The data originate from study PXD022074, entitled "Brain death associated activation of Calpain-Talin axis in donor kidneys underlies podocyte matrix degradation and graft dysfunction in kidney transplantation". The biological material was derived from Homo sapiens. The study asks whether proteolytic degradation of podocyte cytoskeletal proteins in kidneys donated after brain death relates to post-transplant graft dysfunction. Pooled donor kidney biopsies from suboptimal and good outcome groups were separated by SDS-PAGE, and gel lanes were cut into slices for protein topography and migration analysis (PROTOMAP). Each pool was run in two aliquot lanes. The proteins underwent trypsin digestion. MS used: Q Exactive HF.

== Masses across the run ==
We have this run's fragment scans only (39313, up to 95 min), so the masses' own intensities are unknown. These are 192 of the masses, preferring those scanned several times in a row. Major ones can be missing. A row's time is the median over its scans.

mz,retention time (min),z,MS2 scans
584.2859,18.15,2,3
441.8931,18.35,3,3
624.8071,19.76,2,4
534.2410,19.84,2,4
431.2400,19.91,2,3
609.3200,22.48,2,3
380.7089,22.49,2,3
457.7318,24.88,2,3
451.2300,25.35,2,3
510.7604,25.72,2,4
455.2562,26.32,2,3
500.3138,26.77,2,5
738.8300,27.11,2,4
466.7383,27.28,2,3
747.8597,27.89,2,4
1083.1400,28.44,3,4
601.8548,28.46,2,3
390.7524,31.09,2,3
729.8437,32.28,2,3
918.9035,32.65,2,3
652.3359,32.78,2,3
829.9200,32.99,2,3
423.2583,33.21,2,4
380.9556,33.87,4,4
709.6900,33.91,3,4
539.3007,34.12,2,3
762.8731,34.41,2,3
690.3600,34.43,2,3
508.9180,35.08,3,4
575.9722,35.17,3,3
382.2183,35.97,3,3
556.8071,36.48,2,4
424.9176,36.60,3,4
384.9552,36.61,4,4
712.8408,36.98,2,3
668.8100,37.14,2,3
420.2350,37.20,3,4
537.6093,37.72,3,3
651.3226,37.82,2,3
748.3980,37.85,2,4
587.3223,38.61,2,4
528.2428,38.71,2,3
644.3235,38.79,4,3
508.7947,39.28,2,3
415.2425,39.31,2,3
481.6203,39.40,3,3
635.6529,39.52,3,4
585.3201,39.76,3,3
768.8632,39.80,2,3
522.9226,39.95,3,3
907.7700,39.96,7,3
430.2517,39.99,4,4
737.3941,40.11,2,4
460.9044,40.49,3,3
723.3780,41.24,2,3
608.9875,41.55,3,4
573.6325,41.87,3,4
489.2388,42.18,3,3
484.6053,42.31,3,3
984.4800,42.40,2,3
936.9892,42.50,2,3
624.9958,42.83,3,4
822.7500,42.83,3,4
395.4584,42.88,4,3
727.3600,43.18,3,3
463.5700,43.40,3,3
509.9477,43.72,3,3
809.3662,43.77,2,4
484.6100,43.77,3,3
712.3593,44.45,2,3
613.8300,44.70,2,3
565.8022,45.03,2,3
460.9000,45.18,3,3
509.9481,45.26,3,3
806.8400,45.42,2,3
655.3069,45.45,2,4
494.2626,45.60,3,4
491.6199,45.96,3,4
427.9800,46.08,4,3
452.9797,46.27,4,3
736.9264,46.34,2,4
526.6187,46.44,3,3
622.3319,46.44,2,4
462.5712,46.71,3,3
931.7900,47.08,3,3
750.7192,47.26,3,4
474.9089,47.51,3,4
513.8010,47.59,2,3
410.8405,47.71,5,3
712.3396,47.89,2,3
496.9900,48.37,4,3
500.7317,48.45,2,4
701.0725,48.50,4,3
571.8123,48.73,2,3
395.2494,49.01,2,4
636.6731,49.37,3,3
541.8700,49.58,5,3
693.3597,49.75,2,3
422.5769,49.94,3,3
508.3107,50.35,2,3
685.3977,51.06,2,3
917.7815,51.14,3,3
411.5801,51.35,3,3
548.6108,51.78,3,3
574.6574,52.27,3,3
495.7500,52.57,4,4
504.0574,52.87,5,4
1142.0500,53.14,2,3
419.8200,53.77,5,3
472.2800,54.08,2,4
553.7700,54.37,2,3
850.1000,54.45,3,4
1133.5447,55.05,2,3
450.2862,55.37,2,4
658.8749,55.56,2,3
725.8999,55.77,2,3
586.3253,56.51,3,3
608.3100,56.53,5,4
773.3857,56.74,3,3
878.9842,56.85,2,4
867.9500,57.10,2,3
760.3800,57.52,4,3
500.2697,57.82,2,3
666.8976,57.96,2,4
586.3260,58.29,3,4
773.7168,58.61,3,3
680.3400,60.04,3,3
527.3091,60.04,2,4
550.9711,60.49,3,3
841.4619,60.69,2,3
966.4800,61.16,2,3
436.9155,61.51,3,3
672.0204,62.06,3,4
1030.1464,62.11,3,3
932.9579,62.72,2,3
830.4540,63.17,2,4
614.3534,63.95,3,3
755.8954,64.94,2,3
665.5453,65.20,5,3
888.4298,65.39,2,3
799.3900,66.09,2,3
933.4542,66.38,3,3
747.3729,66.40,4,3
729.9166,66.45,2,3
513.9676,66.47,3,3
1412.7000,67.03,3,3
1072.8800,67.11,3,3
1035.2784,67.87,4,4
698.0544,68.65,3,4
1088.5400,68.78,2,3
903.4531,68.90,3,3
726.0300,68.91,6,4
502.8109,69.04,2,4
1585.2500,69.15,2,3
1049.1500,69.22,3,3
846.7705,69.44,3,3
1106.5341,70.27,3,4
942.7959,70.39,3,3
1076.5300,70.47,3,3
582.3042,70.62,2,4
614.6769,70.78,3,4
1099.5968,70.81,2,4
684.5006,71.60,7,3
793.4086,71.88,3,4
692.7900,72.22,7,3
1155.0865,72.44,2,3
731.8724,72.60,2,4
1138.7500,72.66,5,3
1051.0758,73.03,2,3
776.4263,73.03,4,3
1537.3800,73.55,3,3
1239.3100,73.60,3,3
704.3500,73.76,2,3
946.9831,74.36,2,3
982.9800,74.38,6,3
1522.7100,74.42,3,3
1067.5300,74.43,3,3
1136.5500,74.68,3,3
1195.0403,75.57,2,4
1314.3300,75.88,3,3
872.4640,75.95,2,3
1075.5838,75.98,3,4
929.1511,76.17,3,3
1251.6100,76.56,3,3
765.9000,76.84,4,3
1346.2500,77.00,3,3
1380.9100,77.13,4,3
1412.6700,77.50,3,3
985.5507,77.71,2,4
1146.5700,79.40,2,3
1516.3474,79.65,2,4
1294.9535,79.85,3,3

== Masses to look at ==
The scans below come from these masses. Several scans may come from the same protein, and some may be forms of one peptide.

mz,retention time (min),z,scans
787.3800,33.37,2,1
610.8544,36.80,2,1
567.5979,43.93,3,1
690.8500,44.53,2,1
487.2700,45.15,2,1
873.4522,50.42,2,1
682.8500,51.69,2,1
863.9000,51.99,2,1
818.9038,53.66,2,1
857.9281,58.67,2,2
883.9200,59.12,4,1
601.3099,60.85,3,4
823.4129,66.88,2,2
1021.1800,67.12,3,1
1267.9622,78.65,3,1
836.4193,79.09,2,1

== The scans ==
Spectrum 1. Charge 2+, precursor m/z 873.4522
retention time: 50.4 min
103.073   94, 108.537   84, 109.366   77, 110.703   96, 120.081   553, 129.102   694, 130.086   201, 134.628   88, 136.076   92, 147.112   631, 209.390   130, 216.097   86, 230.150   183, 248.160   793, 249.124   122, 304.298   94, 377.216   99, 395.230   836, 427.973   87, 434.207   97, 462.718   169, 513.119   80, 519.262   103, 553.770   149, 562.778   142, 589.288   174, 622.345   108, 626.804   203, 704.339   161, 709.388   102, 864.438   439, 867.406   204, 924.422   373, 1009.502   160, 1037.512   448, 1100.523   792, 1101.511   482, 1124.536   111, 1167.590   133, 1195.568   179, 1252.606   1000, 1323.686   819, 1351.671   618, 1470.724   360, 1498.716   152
Annotated peaks: 1252.606 (b12); 395.230 (y3); 248.160 (y2); 129.102 (y1-H2O); 147.112 (y1); 1351.671 (b13); 120.081 (immonium F); 1037.512 (b9); 864.438 (precursor-H2O²⁺); 924.422 (b8); 867.406 (b7); 626.804 (b12²⁺); 130.086 (y1-NH3); 230.150 (y2-H2O); 1195.568 (b11); 589.288 (b11-H2O²⁺); 462.718 (b8²⁺); 704.339 (b6); 1498.716 (b14); 553.770 (b10-H2O²⁺); 562.778 (b10²⁺); 1167.590 (a11); 249.124 (internal TF); 1124.536 (b10); 622.345 (y6); 519.262 (b9²⁺); 709.388 (y7); 377.216 (y3-H2O); 136.076 (immonium Y); 216.097 (internal NT)
Proposed peptide: RANNTFYGLSAGVFTK
Conf.: 99%
Protein: Aldehyde dehydrogenase 1A1 (ALDH1A1, P00352)

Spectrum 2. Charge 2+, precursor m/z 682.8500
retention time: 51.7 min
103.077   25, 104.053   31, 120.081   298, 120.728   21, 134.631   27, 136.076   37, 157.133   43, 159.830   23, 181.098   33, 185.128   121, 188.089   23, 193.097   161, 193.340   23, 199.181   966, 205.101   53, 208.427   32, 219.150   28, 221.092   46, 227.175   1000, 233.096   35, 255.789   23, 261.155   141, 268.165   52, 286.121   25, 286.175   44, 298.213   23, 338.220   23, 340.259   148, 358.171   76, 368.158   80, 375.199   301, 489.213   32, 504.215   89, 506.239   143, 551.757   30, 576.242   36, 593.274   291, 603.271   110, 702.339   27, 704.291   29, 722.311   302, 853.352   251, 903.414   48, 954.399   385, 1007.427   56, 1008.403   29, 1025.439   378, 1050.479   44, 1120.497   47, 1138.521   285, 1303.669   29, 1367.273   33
Annotated peaks: 227.175 (b2); 199.181 (a2); 954.399 (y9); 1025.439 (y10); 722.311 (y7); 375.199 (y4); 593.274 (y6); 1138.521 (y11); 853.352 (y8); 340.259 (b3); 506.239 (y5); 261.155 (y3); 185.128 (internal LA); 504.215 (y10-H2O²⁺); 358.171 (y4-NH3); 1007.427 (y10-H2O); 205.101 (internal TM-CO); 268.165 (internal LAT-H2O); 286.175 (internal LAT); 157.133 (internal LA-CO); 576.242 (y6-NH3); 233.096 (internal TM); 489.213 (y5-NH3); 104.053 (immonium M); 1008.403 (y10-NH3); 298.213 (internal LLA)
Proposed peptide: LLLATMESMNGGK
Conf.: 99%
Protein: Aldehyde dehydrogenase 1A1 (ALDH1A1, P00352)

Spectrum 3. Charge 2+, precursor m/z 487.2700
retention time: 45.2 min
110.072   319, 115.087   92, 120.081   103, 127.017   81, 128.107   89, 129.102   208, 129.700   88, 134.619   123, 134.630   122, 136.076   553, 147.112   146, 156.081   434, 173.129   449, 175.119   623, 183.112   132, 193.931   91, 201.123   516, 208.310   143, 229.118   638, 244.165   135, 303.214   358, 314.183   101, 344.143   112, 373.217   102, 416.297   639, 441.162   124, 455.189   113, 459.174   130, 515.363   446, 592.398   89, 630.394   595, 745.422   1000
Annotated peaks: 745.422 (y6); 416.297 (y3); 229.118 (b2); 175.119 (y1); 630.394 (y5); 201.123 (a2); 515.363 (y4); 303.214 (y2); 459.174 (b4); 441.162 (b4-H2O); 344.143 (b3); 373.217 (y6²⁺)
Proposed peptide: (+27.99)-SLDDVIKR
Conf.: 45%
Other contenders: S(+27.99)LDDVIKR, 40%
Protein: Aldehyde dehydrogenase 1A1 (ALDH1A1, P00352)

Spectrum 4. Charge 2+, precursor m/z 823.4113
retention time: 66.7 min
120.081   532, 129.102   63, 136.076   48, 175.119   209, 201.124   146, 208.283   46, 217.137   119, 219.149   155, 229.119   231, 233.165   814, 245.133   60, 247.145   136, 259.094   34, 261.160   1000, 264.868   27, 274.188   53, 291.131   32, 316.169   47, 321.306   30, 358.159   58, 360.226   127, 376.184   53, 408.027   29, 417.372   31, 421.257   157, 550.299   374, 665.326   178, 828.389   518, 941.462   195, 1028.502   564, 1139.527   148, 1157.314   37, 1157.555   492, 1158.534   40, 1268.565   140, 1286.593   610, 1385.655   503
Annotated peaks: 261.160 (b2); 233.165 (a2); 1286.593 (y10); 1028.502 (y8); 120.081 (immonium F); 828.389 (y6); 1385.655 (y11); 1157.555 (y9); 550.299 (y4); 229.119 (internal VE); 175.119 (y1); 665.326 (y5); 421.257 (y3); 219.149 (internal FV-CO); 201.124 (internal SI); 247.145 (internal FV); 360.226 (b3); 358.159 (internal VEE); 274.188 (y2); 376.184 (internal FVE); 136.076 (immonium Y); 259.094 (internal EE)
Proposed peptide: IFVEESIYDEFVR
Conf.: 99%
Protein: Aldehyde dehydrogenase 1A1 (ALDH1A1, P00352)

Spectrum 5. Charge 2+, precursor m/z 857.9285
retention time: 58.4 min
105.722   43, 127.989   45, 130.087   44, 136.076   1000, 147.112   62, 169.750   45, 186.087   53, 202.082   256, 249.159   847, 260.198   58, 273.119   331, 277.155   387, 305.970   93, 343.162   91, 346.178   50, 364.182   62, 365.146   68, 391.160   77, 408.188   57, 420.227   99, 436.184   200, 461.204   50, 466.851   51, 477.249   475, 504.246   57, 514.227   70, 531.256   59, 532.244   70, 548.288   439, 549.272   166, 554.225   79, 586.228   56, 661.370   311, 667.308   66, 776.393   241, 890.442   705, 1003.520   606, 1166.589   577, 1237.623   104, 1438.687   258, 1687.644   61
Annotated peaks: 136.076 (immonium Y); 249.159 (a2); 890.442 (y8); 1003.520 (y9); 1166.589 (y10); 477.249 (y4); 548.288 (y5); 277.155 (b2); 273.119 (internal SNA); 661.370 (y6); 1438.687 (y13); 202.082 (internal SN); 776.393 (y7); 436.184 (internal YSNA); 549.272 (b5); 1237.623 (y11); 420.227 (y3); 343.162 (internal LND); 532.244 (b5-NH3); 365.146 (internal YSN); 147.112 (y1); 364.182 (b3); 531.256 (b5-H2O); 260.198 (y2); 186.087 (internal NA); 461.204 (b4-NH3); 346.178 (b3-H2O); 130.087 (y1-NH3)
Proposed peptide: LYSNAYLNDLAGC(+57.02)IK
Conf.: 99%
Protein: Aldehyde dehydrogenase 1A1 (ALDH1A1, P00352)

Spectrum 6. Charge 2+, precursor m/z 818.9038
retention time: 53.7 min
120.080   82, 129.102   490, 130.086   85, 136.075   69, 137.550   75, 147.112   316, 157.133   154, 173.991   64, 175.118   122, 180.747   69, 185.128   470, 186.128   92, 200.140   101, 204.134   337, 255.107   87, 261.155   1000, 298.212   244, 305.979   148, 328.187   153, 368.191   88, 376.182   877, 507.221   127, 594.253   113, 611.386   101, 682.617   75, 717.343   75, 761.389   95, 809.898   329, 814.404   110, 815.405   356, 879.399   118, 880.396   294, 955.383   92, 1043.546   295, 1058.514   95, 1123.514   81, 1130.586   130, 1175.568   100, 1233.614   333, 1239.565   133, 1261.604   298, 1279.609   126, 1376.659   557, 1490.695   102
Annotated peaks: 261.155 (y3); 376.182 (y4); 1376.659 (b12); 129.102 (y1-H2O); 185.128 (internal LA); 204.134 (y2); 809.898 (precursor-H2O²⁺); 147.112 (y1); 1043.546 (b9); 298.212 (internal LLA); 157.133 (internal LA-CO); 1130.586 (b10); 507.221 (y5); 594.253 (y6); 1490.695 (b14); 611.386 (b5); 761.389 (y14²⁺); 955.383 (y9); 368.191 (b3-NH3); 255.107 (b2-NH3); 130.086 (y1-NH3); 717.343 (b13²⁺)
Proposed peptide: DRLLLATMESMN(+0.98)GGK
Conf.: 99%
Protein: Aldehyde dehydrogenase 1A1 (ALDH1A1, P00352)

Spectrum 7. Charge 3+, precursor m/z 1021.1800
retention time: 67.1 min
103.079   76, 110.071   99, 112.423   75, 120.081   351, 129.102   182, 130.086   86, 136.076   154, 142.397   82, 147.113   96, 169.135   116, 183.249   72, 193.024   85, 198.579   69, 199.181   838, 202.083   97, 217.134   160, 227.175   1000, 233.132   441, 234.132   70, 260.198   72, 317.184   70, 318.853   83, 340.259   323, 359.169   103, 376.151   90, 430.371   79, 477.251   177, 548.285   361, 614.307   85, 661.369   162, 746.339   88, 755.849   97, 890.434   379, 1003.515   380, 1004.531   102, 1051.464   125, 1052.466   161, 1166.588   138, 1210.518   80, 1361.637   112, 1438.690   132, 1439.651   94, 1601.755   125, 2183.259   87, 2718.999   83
Annotated peaks: 227.175 (b2); 199.181 (a2); 1003.515 (y9); 890.434 (y8); 548.285 (y5); 340.259 (b3); 129.102 (y1-H2O); 477.251 (y4); 661.369 (y6); 136.076 (immonium Y); 1166.588 (y10); 1438.690 (y13); 1601.755 (y14); 1361.637 (y25²⁺); 202.083 (internal SN); 147.113 (y1); 130.086 (y1-NH3); 260.198 (y2)
Proposed peptide: LLLATMESMN(+0.98)GGKLYSNAYLNDLAGC(+57.02)IK
Conf.: 50%
Other contenders: LLLATMESMNGGKLYSNAYLNDLAGC(+57.02)IK isolated at M+1, 40%
Protein: Aldehyde dehydrogenase 1A1 (ALDH1A1, P00352)

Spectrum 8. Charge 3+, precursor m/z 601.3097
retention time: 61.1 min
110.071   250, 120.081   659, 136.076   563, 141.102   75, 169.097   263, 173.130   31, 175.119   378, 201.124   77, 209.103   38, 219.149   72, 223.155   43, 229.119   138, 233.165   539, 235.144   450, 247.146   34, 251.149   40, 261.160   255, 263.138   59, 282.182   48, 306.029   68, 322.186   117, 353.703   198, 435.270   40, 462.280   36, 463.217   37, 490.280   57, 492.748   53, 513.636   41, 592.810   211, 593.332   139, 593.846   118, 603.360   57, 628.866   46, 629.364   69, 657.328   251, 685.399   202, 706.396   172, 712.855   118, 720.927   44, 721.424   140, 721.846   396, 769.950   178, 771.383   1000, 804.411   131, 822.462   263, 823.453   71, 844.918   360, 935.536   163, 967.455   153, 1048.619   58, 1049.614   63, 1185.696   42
Relative to scan 4, this peptide measures about 156.10 Da heavier. Shared peaks include that scan's b2 and y1. Moved by the same mass: that scan's y4 to 706.396 (y5 here).
Annotated peaks: 771.383 (y12²⁺); 120.081 (immonium F); 136.076 (immonium Y); 233.165 (a2); 721.846 (y11²⁺); 175.119 (y1); 844.918 (y13²⁺); 261.160 (b2); 657.328 (y10²⁺); 592.810 (y9²⁺); 353.703 (y5²⁺); 706.396 (y5); 967.455 (y7-NH3); 229.119 (internal VE); 201.124 (internal SI); 219.149 (internal FV-CO); 492.748 (y7²⁺); 247.146 (internal FV); 173.130 (internal SI-CO)
Proposed peptide: IFVEESIYDEFVRR
Conf.: 99%
Protein: Aldehyde dehydrogenase 1A1 (ALDH1A1, P00352)

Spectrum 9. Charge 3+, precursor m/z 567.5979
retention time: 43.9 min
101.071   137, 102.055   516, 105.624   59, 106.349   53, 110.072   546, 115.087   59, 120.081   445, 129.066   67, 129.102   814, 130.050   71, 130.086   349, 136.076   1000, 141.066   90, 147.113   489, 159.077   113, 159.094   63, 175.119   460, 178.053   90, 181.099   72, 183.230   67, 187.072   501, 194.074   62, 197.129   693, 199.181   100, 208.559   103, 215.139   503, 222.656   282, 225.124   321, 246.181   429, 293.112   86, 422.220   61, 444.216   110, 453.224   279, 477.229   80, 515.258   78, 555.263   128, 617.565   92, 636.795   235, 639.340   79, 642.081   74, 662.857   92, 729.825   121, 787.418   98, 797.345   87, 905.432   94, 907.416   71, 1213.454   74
Annotated peaks: 136.076 (immonium Y); 129.102 (y1-H2O); 110.072 (immonium H); 102.055 (a1); 215.139 (a2); 187.072 (internal GE); 147.113 (y1); 120.081 (immonium F); 246.181 (y2); 130.086 (y1-NH3); 225.124 (b2-H2O); 453.224 (y7²⁺); 636.795 (y10²⁺); 555.263 (y9²⁺); 729.825 (y12²⁺); 159.077 (internal GE-CO); 444.216 (y7-H2O²⁺); 905.432 (y7); 293.112 (internal EY); 639.340 (y5)
Proposed peptide: ELGEYGFHEYTEVK
Conf.: 99%
Protein: Aldehyde dehydrogenase 1A1 (ALDH1A1, P00352)

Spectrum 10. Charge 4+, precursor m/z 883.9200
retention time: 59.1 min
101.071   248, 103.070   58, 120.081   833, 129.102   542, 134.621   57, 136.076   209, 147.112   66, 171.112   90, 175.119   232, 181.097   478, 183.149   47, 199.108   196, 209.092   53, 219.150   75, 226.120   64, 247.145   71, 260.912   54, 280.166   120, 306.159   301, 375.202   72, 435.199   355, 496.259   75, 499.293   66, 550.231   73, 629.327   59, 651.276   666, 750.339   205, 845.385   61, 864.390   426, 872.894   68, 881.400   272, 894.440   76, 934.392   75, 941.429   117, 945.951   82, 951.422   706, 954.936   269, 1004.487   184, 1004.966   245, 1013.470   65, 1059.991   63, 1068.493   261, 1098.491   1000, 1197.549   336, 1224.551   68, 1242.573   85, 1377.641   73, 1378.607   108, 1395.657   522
Annotated peaks: 1098.491 (y9); 120.081 (immonium F); 951.422 (y8); 651.276 (y5); 1395.657 (y12); 181.097 (internal PT-H2O); 864.390 (y7); 435.199 (y3); 1197.549 (y10); 306.159 (y2); 881.400 (b17²⁺); 954.936 (b18²⁺); 1068.493 (b20²⁺); 101.071 (immonium Q); 175.119 (y1); 136.076 (immonium Y); 750.339 (y6); 199.108 (internal PT); 1004.487 (b19²⁺); 941.429 (b10-H2O); 1378.607 (y12-NH3); 171.112 (internal PT-CO); 1242.573 (b12); 945.951 (b18-H2O²⁺); 934.392 (y8-NH3); 496.259 (internal KGYF); 219.150 (internal FV-CO); 1377.641 (y12-H2O); 550.231 (y4); 375.202 (internal FVQ); 247.145 (internal FV); 1224.551 (b12-H2O); 872.894 (b17-NH3²⁺); 499.293 (b5); 226.120 (internal QP); 1059.991 (b20-NH3²⁺); 845.385 (b8)
Proposed peptide: EGAKLEC(+57.02)GGGPWGNKGYFVQPTVFSNVTDEMR isolated at M+2
Conf.: 98%
Protein: Aldehyde dehydrogenase 1A1 (ALDH1A1, P00352)

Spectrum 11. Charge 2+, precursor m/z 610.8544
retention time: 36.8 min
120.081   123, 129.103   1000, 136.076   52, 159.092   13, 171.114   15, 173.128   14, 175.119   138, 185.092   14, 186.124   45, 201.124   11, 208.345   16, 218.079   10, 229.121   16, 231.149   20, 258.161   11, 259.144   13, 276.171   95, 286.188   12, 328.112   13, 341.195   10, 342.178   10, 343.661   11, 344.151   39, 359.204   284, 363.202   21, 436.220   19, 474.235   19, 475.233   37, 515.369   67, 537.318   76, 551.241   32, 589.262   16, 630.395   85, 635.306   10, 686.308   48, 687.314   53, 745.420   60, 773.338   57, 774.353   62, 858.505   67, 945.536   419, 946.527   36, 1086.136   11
Annotated peaks: 945.536 (y8); 175.119 (y1); 120.081 (immonium F); 276.171 (b2); 630.395 (y5); 537.318 (y9²⁺); 515.369 (y4); 858.505 (y7); 745.420 (y6); 363.202 (b3); 259.144 (b2-NH3); 286.188 (y2-NH3); 258.161 (b2-H2O)
Proposed peptide: FKSLDDVIKR
Conf.: 99%
Protein: Aldehyde dehydrogenase 1A1 (ALDH1A1, P00352)
Apparently also in the isolation window: SGKYDLDFKSPDDPSR, 3+, precursor 609.62. Ions: 359.204 (y3); 436.220 (b4); 589.262 (y5); 686.308 (y6); 773.338 (y7)

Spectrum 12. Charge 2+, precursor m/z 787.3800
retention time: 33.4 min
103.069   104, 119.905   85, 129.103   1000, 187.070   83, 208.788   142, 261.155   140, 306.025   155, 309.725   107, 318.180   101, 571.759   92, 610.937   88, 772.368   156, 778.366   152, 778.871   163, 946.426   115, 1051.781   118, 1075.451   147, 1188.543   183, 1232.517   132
Annotated peaks: 129.103 (y1-H2O); 1188.543 (y11); 778.871 (precursor-NH3²⁺); 772.368 (y8); 778.366 (precursor-H2O²⁺); 1075.451 (y10); 261.155 (y2); 946.426 (y9); 318.180 (y3); 187.070 (b2)
Proposed peptide: EGAKLEC(+71.04)GGGPWGNK
Conf.: 90%
Protein: Aldehyde dehydrogenase 1A1 (ALDH1A1, P00352)

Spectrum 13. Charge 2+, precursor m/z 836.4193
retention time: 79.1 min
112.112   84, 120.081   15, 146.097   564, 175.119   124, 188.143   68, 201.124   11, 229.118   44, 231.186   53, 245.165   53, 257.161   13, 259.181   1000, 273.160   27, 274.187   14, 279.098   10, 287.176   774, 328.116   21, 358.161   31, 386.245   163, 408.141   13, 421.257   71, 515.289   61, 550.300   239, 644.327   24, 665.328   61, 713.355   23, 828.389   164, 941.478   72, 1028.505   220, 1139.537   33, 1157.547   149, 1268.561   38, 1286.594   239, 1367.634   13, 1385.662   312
Relative to scan 4, this peptide measures about 26.02 Da heavier. Shared peaks include scan 4's y3, y4, y5, y6, y8, y9, y10 and y11. Moved by the same mass: scan 4's b2 to 287.176, b3 to 386.245.
Annotated peaks: 259.181 (a2); 287.176 (b2); 1385.662 (y11); 1286.594 (y10); 550.300 (y4); 1028.505 (y8); 828.389 (y6); 386.245 (b3); 1157.547 (y9); 175.119 (y1); 112.112 (a1); 941.478 (y7); 421.257 (y3); 515.289 (b4); 665.328 (y5); 229.118 (internal VE); 1139.537 (y9-H2O); 358.161 (internal VEE); 644.327 (b5); 713.355 (b6-H2O); 120.081 (immonium F); 274.187 (y2); 408.141 (internal YDE); 257.161 (y2-NH3); 201.124 (internal SI); 279.098 (internal YD)
Proposed peptide: (+26.02)-IFVEESIYDEFVR
Conf.: 85%
Protein: Aldehyde dehydrogenase 1A1 (ALDH1A1, P00352)

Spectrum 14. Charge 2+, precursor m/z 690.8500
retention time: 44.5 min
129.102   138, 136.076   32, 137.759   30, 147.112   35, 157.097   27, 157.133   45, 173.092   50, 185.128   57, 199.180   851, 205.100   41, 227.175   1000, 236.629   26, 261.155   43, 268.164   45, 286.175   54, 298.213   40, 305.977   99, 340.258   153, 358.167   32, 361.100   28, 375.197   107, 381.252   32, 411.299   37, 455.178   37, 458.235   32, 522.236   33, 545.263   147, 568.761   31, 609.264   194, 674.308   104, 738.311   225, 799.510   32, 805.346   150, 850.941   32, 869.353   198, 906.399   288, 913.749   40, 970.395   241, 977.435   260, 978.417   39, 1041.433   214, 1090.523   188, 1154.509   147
Compared with scan 2, the neutral mass is about 16.00 Da heavier. Shared peaks include scan 2's b2, b3, y3 and y4. Shifted by that mass: that scan's y5 to 522.236, y6 to 609.264, y7 to 738.311, y8 to 869.353, y9 to 970.395.
Annotated peaks: 227.175 (b2); 199.180 (a2); 906.399 (y9-CH4SO); 977.435 (y10-CH4SO); 970.395 (y9); 738.311 (y7); 1041.433 (y10); 869.353 (y8); 609.264 (y6); 1090.523 (y11-CH4SO); 340.258 (b3); 805.346 (y8-CH4SO); 545.263 (y6-CH4SO); 1154.509 (y11); 129.102 (y1-H2O); 375.197 (y4); 674.308 (y7-CH4SO); 185.128 (internal LA); 286.175 (internal LAT); 173.092 (internal AT); 157.133 (internal LA-CO); 268.164 (internal LAT-H2O); 261.155 (y3); 298.213 (internal LLA); 411.299 (b4); 147.112 (y1); 522.236 (y5); 458.235 (y5-CH4SO); 358.167 (y4-NH3); 568.761 (y11-H2O²⁺)
Proposed peptide: LLLATMESM(+15.99)NGGK
Conf.: 99%
Protein: Aldehyde dehydrogenase 1A1 (ALDH1A1, P00352)

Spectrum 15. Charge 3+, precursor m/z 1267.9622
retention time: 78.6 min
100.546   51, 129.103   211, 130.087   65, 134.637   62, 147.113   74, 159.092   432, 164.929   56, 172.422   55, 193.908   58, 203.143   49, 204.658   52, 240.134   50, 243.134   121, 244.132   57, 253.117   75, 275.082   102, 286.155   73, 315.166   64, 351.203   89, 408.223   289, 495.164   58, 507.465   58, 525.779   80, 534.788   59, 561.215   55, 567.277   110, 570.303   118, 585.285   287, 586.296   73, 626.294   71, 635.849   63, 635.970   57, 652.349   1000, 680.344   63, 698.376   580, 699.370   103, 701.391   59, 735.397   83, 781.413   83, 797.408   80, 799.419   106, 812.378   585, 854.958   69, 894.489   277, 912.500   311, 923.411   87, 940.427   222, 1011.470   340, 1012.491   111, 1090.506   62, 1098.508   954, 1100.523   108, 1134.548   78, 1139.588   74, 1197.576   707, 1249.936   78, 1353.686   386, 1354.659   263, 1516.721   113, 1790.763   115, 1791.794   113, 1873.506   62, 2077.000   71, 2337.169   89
Annotated peaks: 652.349 (y6); 1098.508 (y10); 1197.576 (y11); 812.378 (y7); 698.376 (b6); 159.092 (immonium W); 1353.686 (y13); 1011.470 (y9); 912.500 (b8); 408.223 (y4); 585.285 (b5); 894.489 (b8-H2O); 940.427 (y8); 129.103 (y1-H2O); 243.134 (a2); 570.303 (b11-H2O²⁺); 1516.721 (y14); 567.277 (b5-H2O); 799.419 (b7); 275.082 (internal NC(+57.02)); 351.203 (y3); 923.411 (y8-NH3); 781.413 (b7-H2O); 735.397 (b14²⁺); 253.117 (b2-H2O); 1139.588 (b11-H2O); 147.113 (y1); 286.155 (internal VW); 854.958 (b17-H2O²⁺); 130.087 (y1-NH3); 315.166 (internal DKA); 635.849 (b12²⁺); 534.788 (b10-H2O²⁺); 495.164 (internal NC(+57.02)YG)
Proposed peptide: (+42.01)-DIDKAITISSALQAGTVWVNC(+57.02)YGVVSAQC(+57.02)PFGGFK
Conf.: 75%
Other contenders: DIDK(+42.01)AITISSALQAGTVWVNC(+57.02)YGVVSAQC(+57.02)PFGGFK, 5%
Protein: Aldehyde dehydrogenase 1A1 (ALDH1A1, P00352)

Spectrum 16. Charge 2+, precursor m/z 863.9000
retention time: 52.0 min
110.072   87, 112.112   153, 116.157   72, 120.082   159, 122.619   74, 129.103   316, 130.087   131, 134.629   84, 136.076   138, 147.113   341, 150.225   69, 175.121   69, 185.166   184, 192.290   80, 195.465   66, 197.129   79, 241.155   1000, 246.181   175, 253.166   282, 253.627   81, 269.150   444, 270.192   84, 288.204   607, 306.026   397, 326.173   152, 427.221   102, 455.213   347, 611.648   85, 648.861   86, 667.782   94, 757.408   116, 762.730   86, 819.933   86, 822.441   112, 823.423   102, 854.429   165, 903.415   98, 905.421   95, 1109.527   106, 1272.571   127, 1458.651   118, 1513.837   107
Annotated peaks: 241.155 (a2); 269.150 (b2); 455.213 (b4); 147.113 (y1); 129.103 (y1-H2O); 246.181 (y2); 120.082 (immonium F); 326.173 (b3); 136.076 (immonium Y); 130.087 (y1-NH3); 1458.651 (y12); 1109.527 (y9); 427.221 (a4); 667.782 (b11-H2O²⁺); 110.072 (immonium H)
Proposed peptide: (+26.02)-ELGEYGFHEYTEVK
Conf.: 90%
Protein: Aldehyde dehydrogenase 1A1 (ALDH1A1, P00352)

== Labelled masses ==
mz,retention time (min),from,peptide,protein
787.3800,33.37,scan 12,EGAKLEC(+71.04)GGGPWGNK,ALDH1A1
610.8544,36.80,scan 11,FKSLDDVIKR,ALDH1A1
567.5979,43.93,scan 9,ELGEYGFHEYTEVK,ALDH1A1
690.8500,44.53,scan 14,LLLATMESM(+15.99)NGGK,ALDH1A1
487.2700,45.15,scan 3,(+27.99)-SLDDVIKR (site uncertain),ALDH1A1
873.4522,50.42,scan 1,RANNTFYGLSAGVFTK,ALDH1A1
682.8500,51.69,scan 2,LLLATMESMNGGK,ALDH1A1
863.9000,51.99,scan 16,(+26.02)-ELGEYGFHEYTEVK,ALDH1A1
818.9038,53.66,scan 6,DRLLLATMESMN(+0.98)GGK,ALDH1A1
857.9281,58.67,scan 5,LYSNAYLNDLAGC(+57.02)IK,ALDH1A1
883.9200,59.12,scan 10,EGAKLEC(+57.02)GGGPWGNKGYFVQPTVFSNVTDEMR isolated at M+2,ALDH1A1
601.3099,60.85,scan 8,IFVEESIYDEFVRR,ALDH1A1
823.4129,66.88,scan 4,IFVEESIYDEFVR,ALDH1A1
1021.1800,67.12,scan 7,LLLATMESMN(+0.98)GGKLYSNAYLNDLAGC(+57.02)IK (uncertain),ALDH1A1
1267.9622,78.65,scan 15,(+42.01)-DIDKAITISSALQAGTVWVNC(+57.02)YGVVSAQC(+57.02)PFGGFK (site uncertain),ALDH1A1
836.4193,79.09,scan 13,(+26.02)-IFVEESIYDEFVR,ALDH1A1

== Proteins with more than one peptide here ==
- Scans 1, 2, 3, 4, 5, 6, 7, 8, 9, 10, 11, 12, 13, 14, 15 and 16: 13 peptides of Aldehyde dehydrogenase 1A1 (ALDH1A1, P00352). These scans cover residues 99-128, 309-322, 364-395, 411-470 and 477-490 of its 501 residues.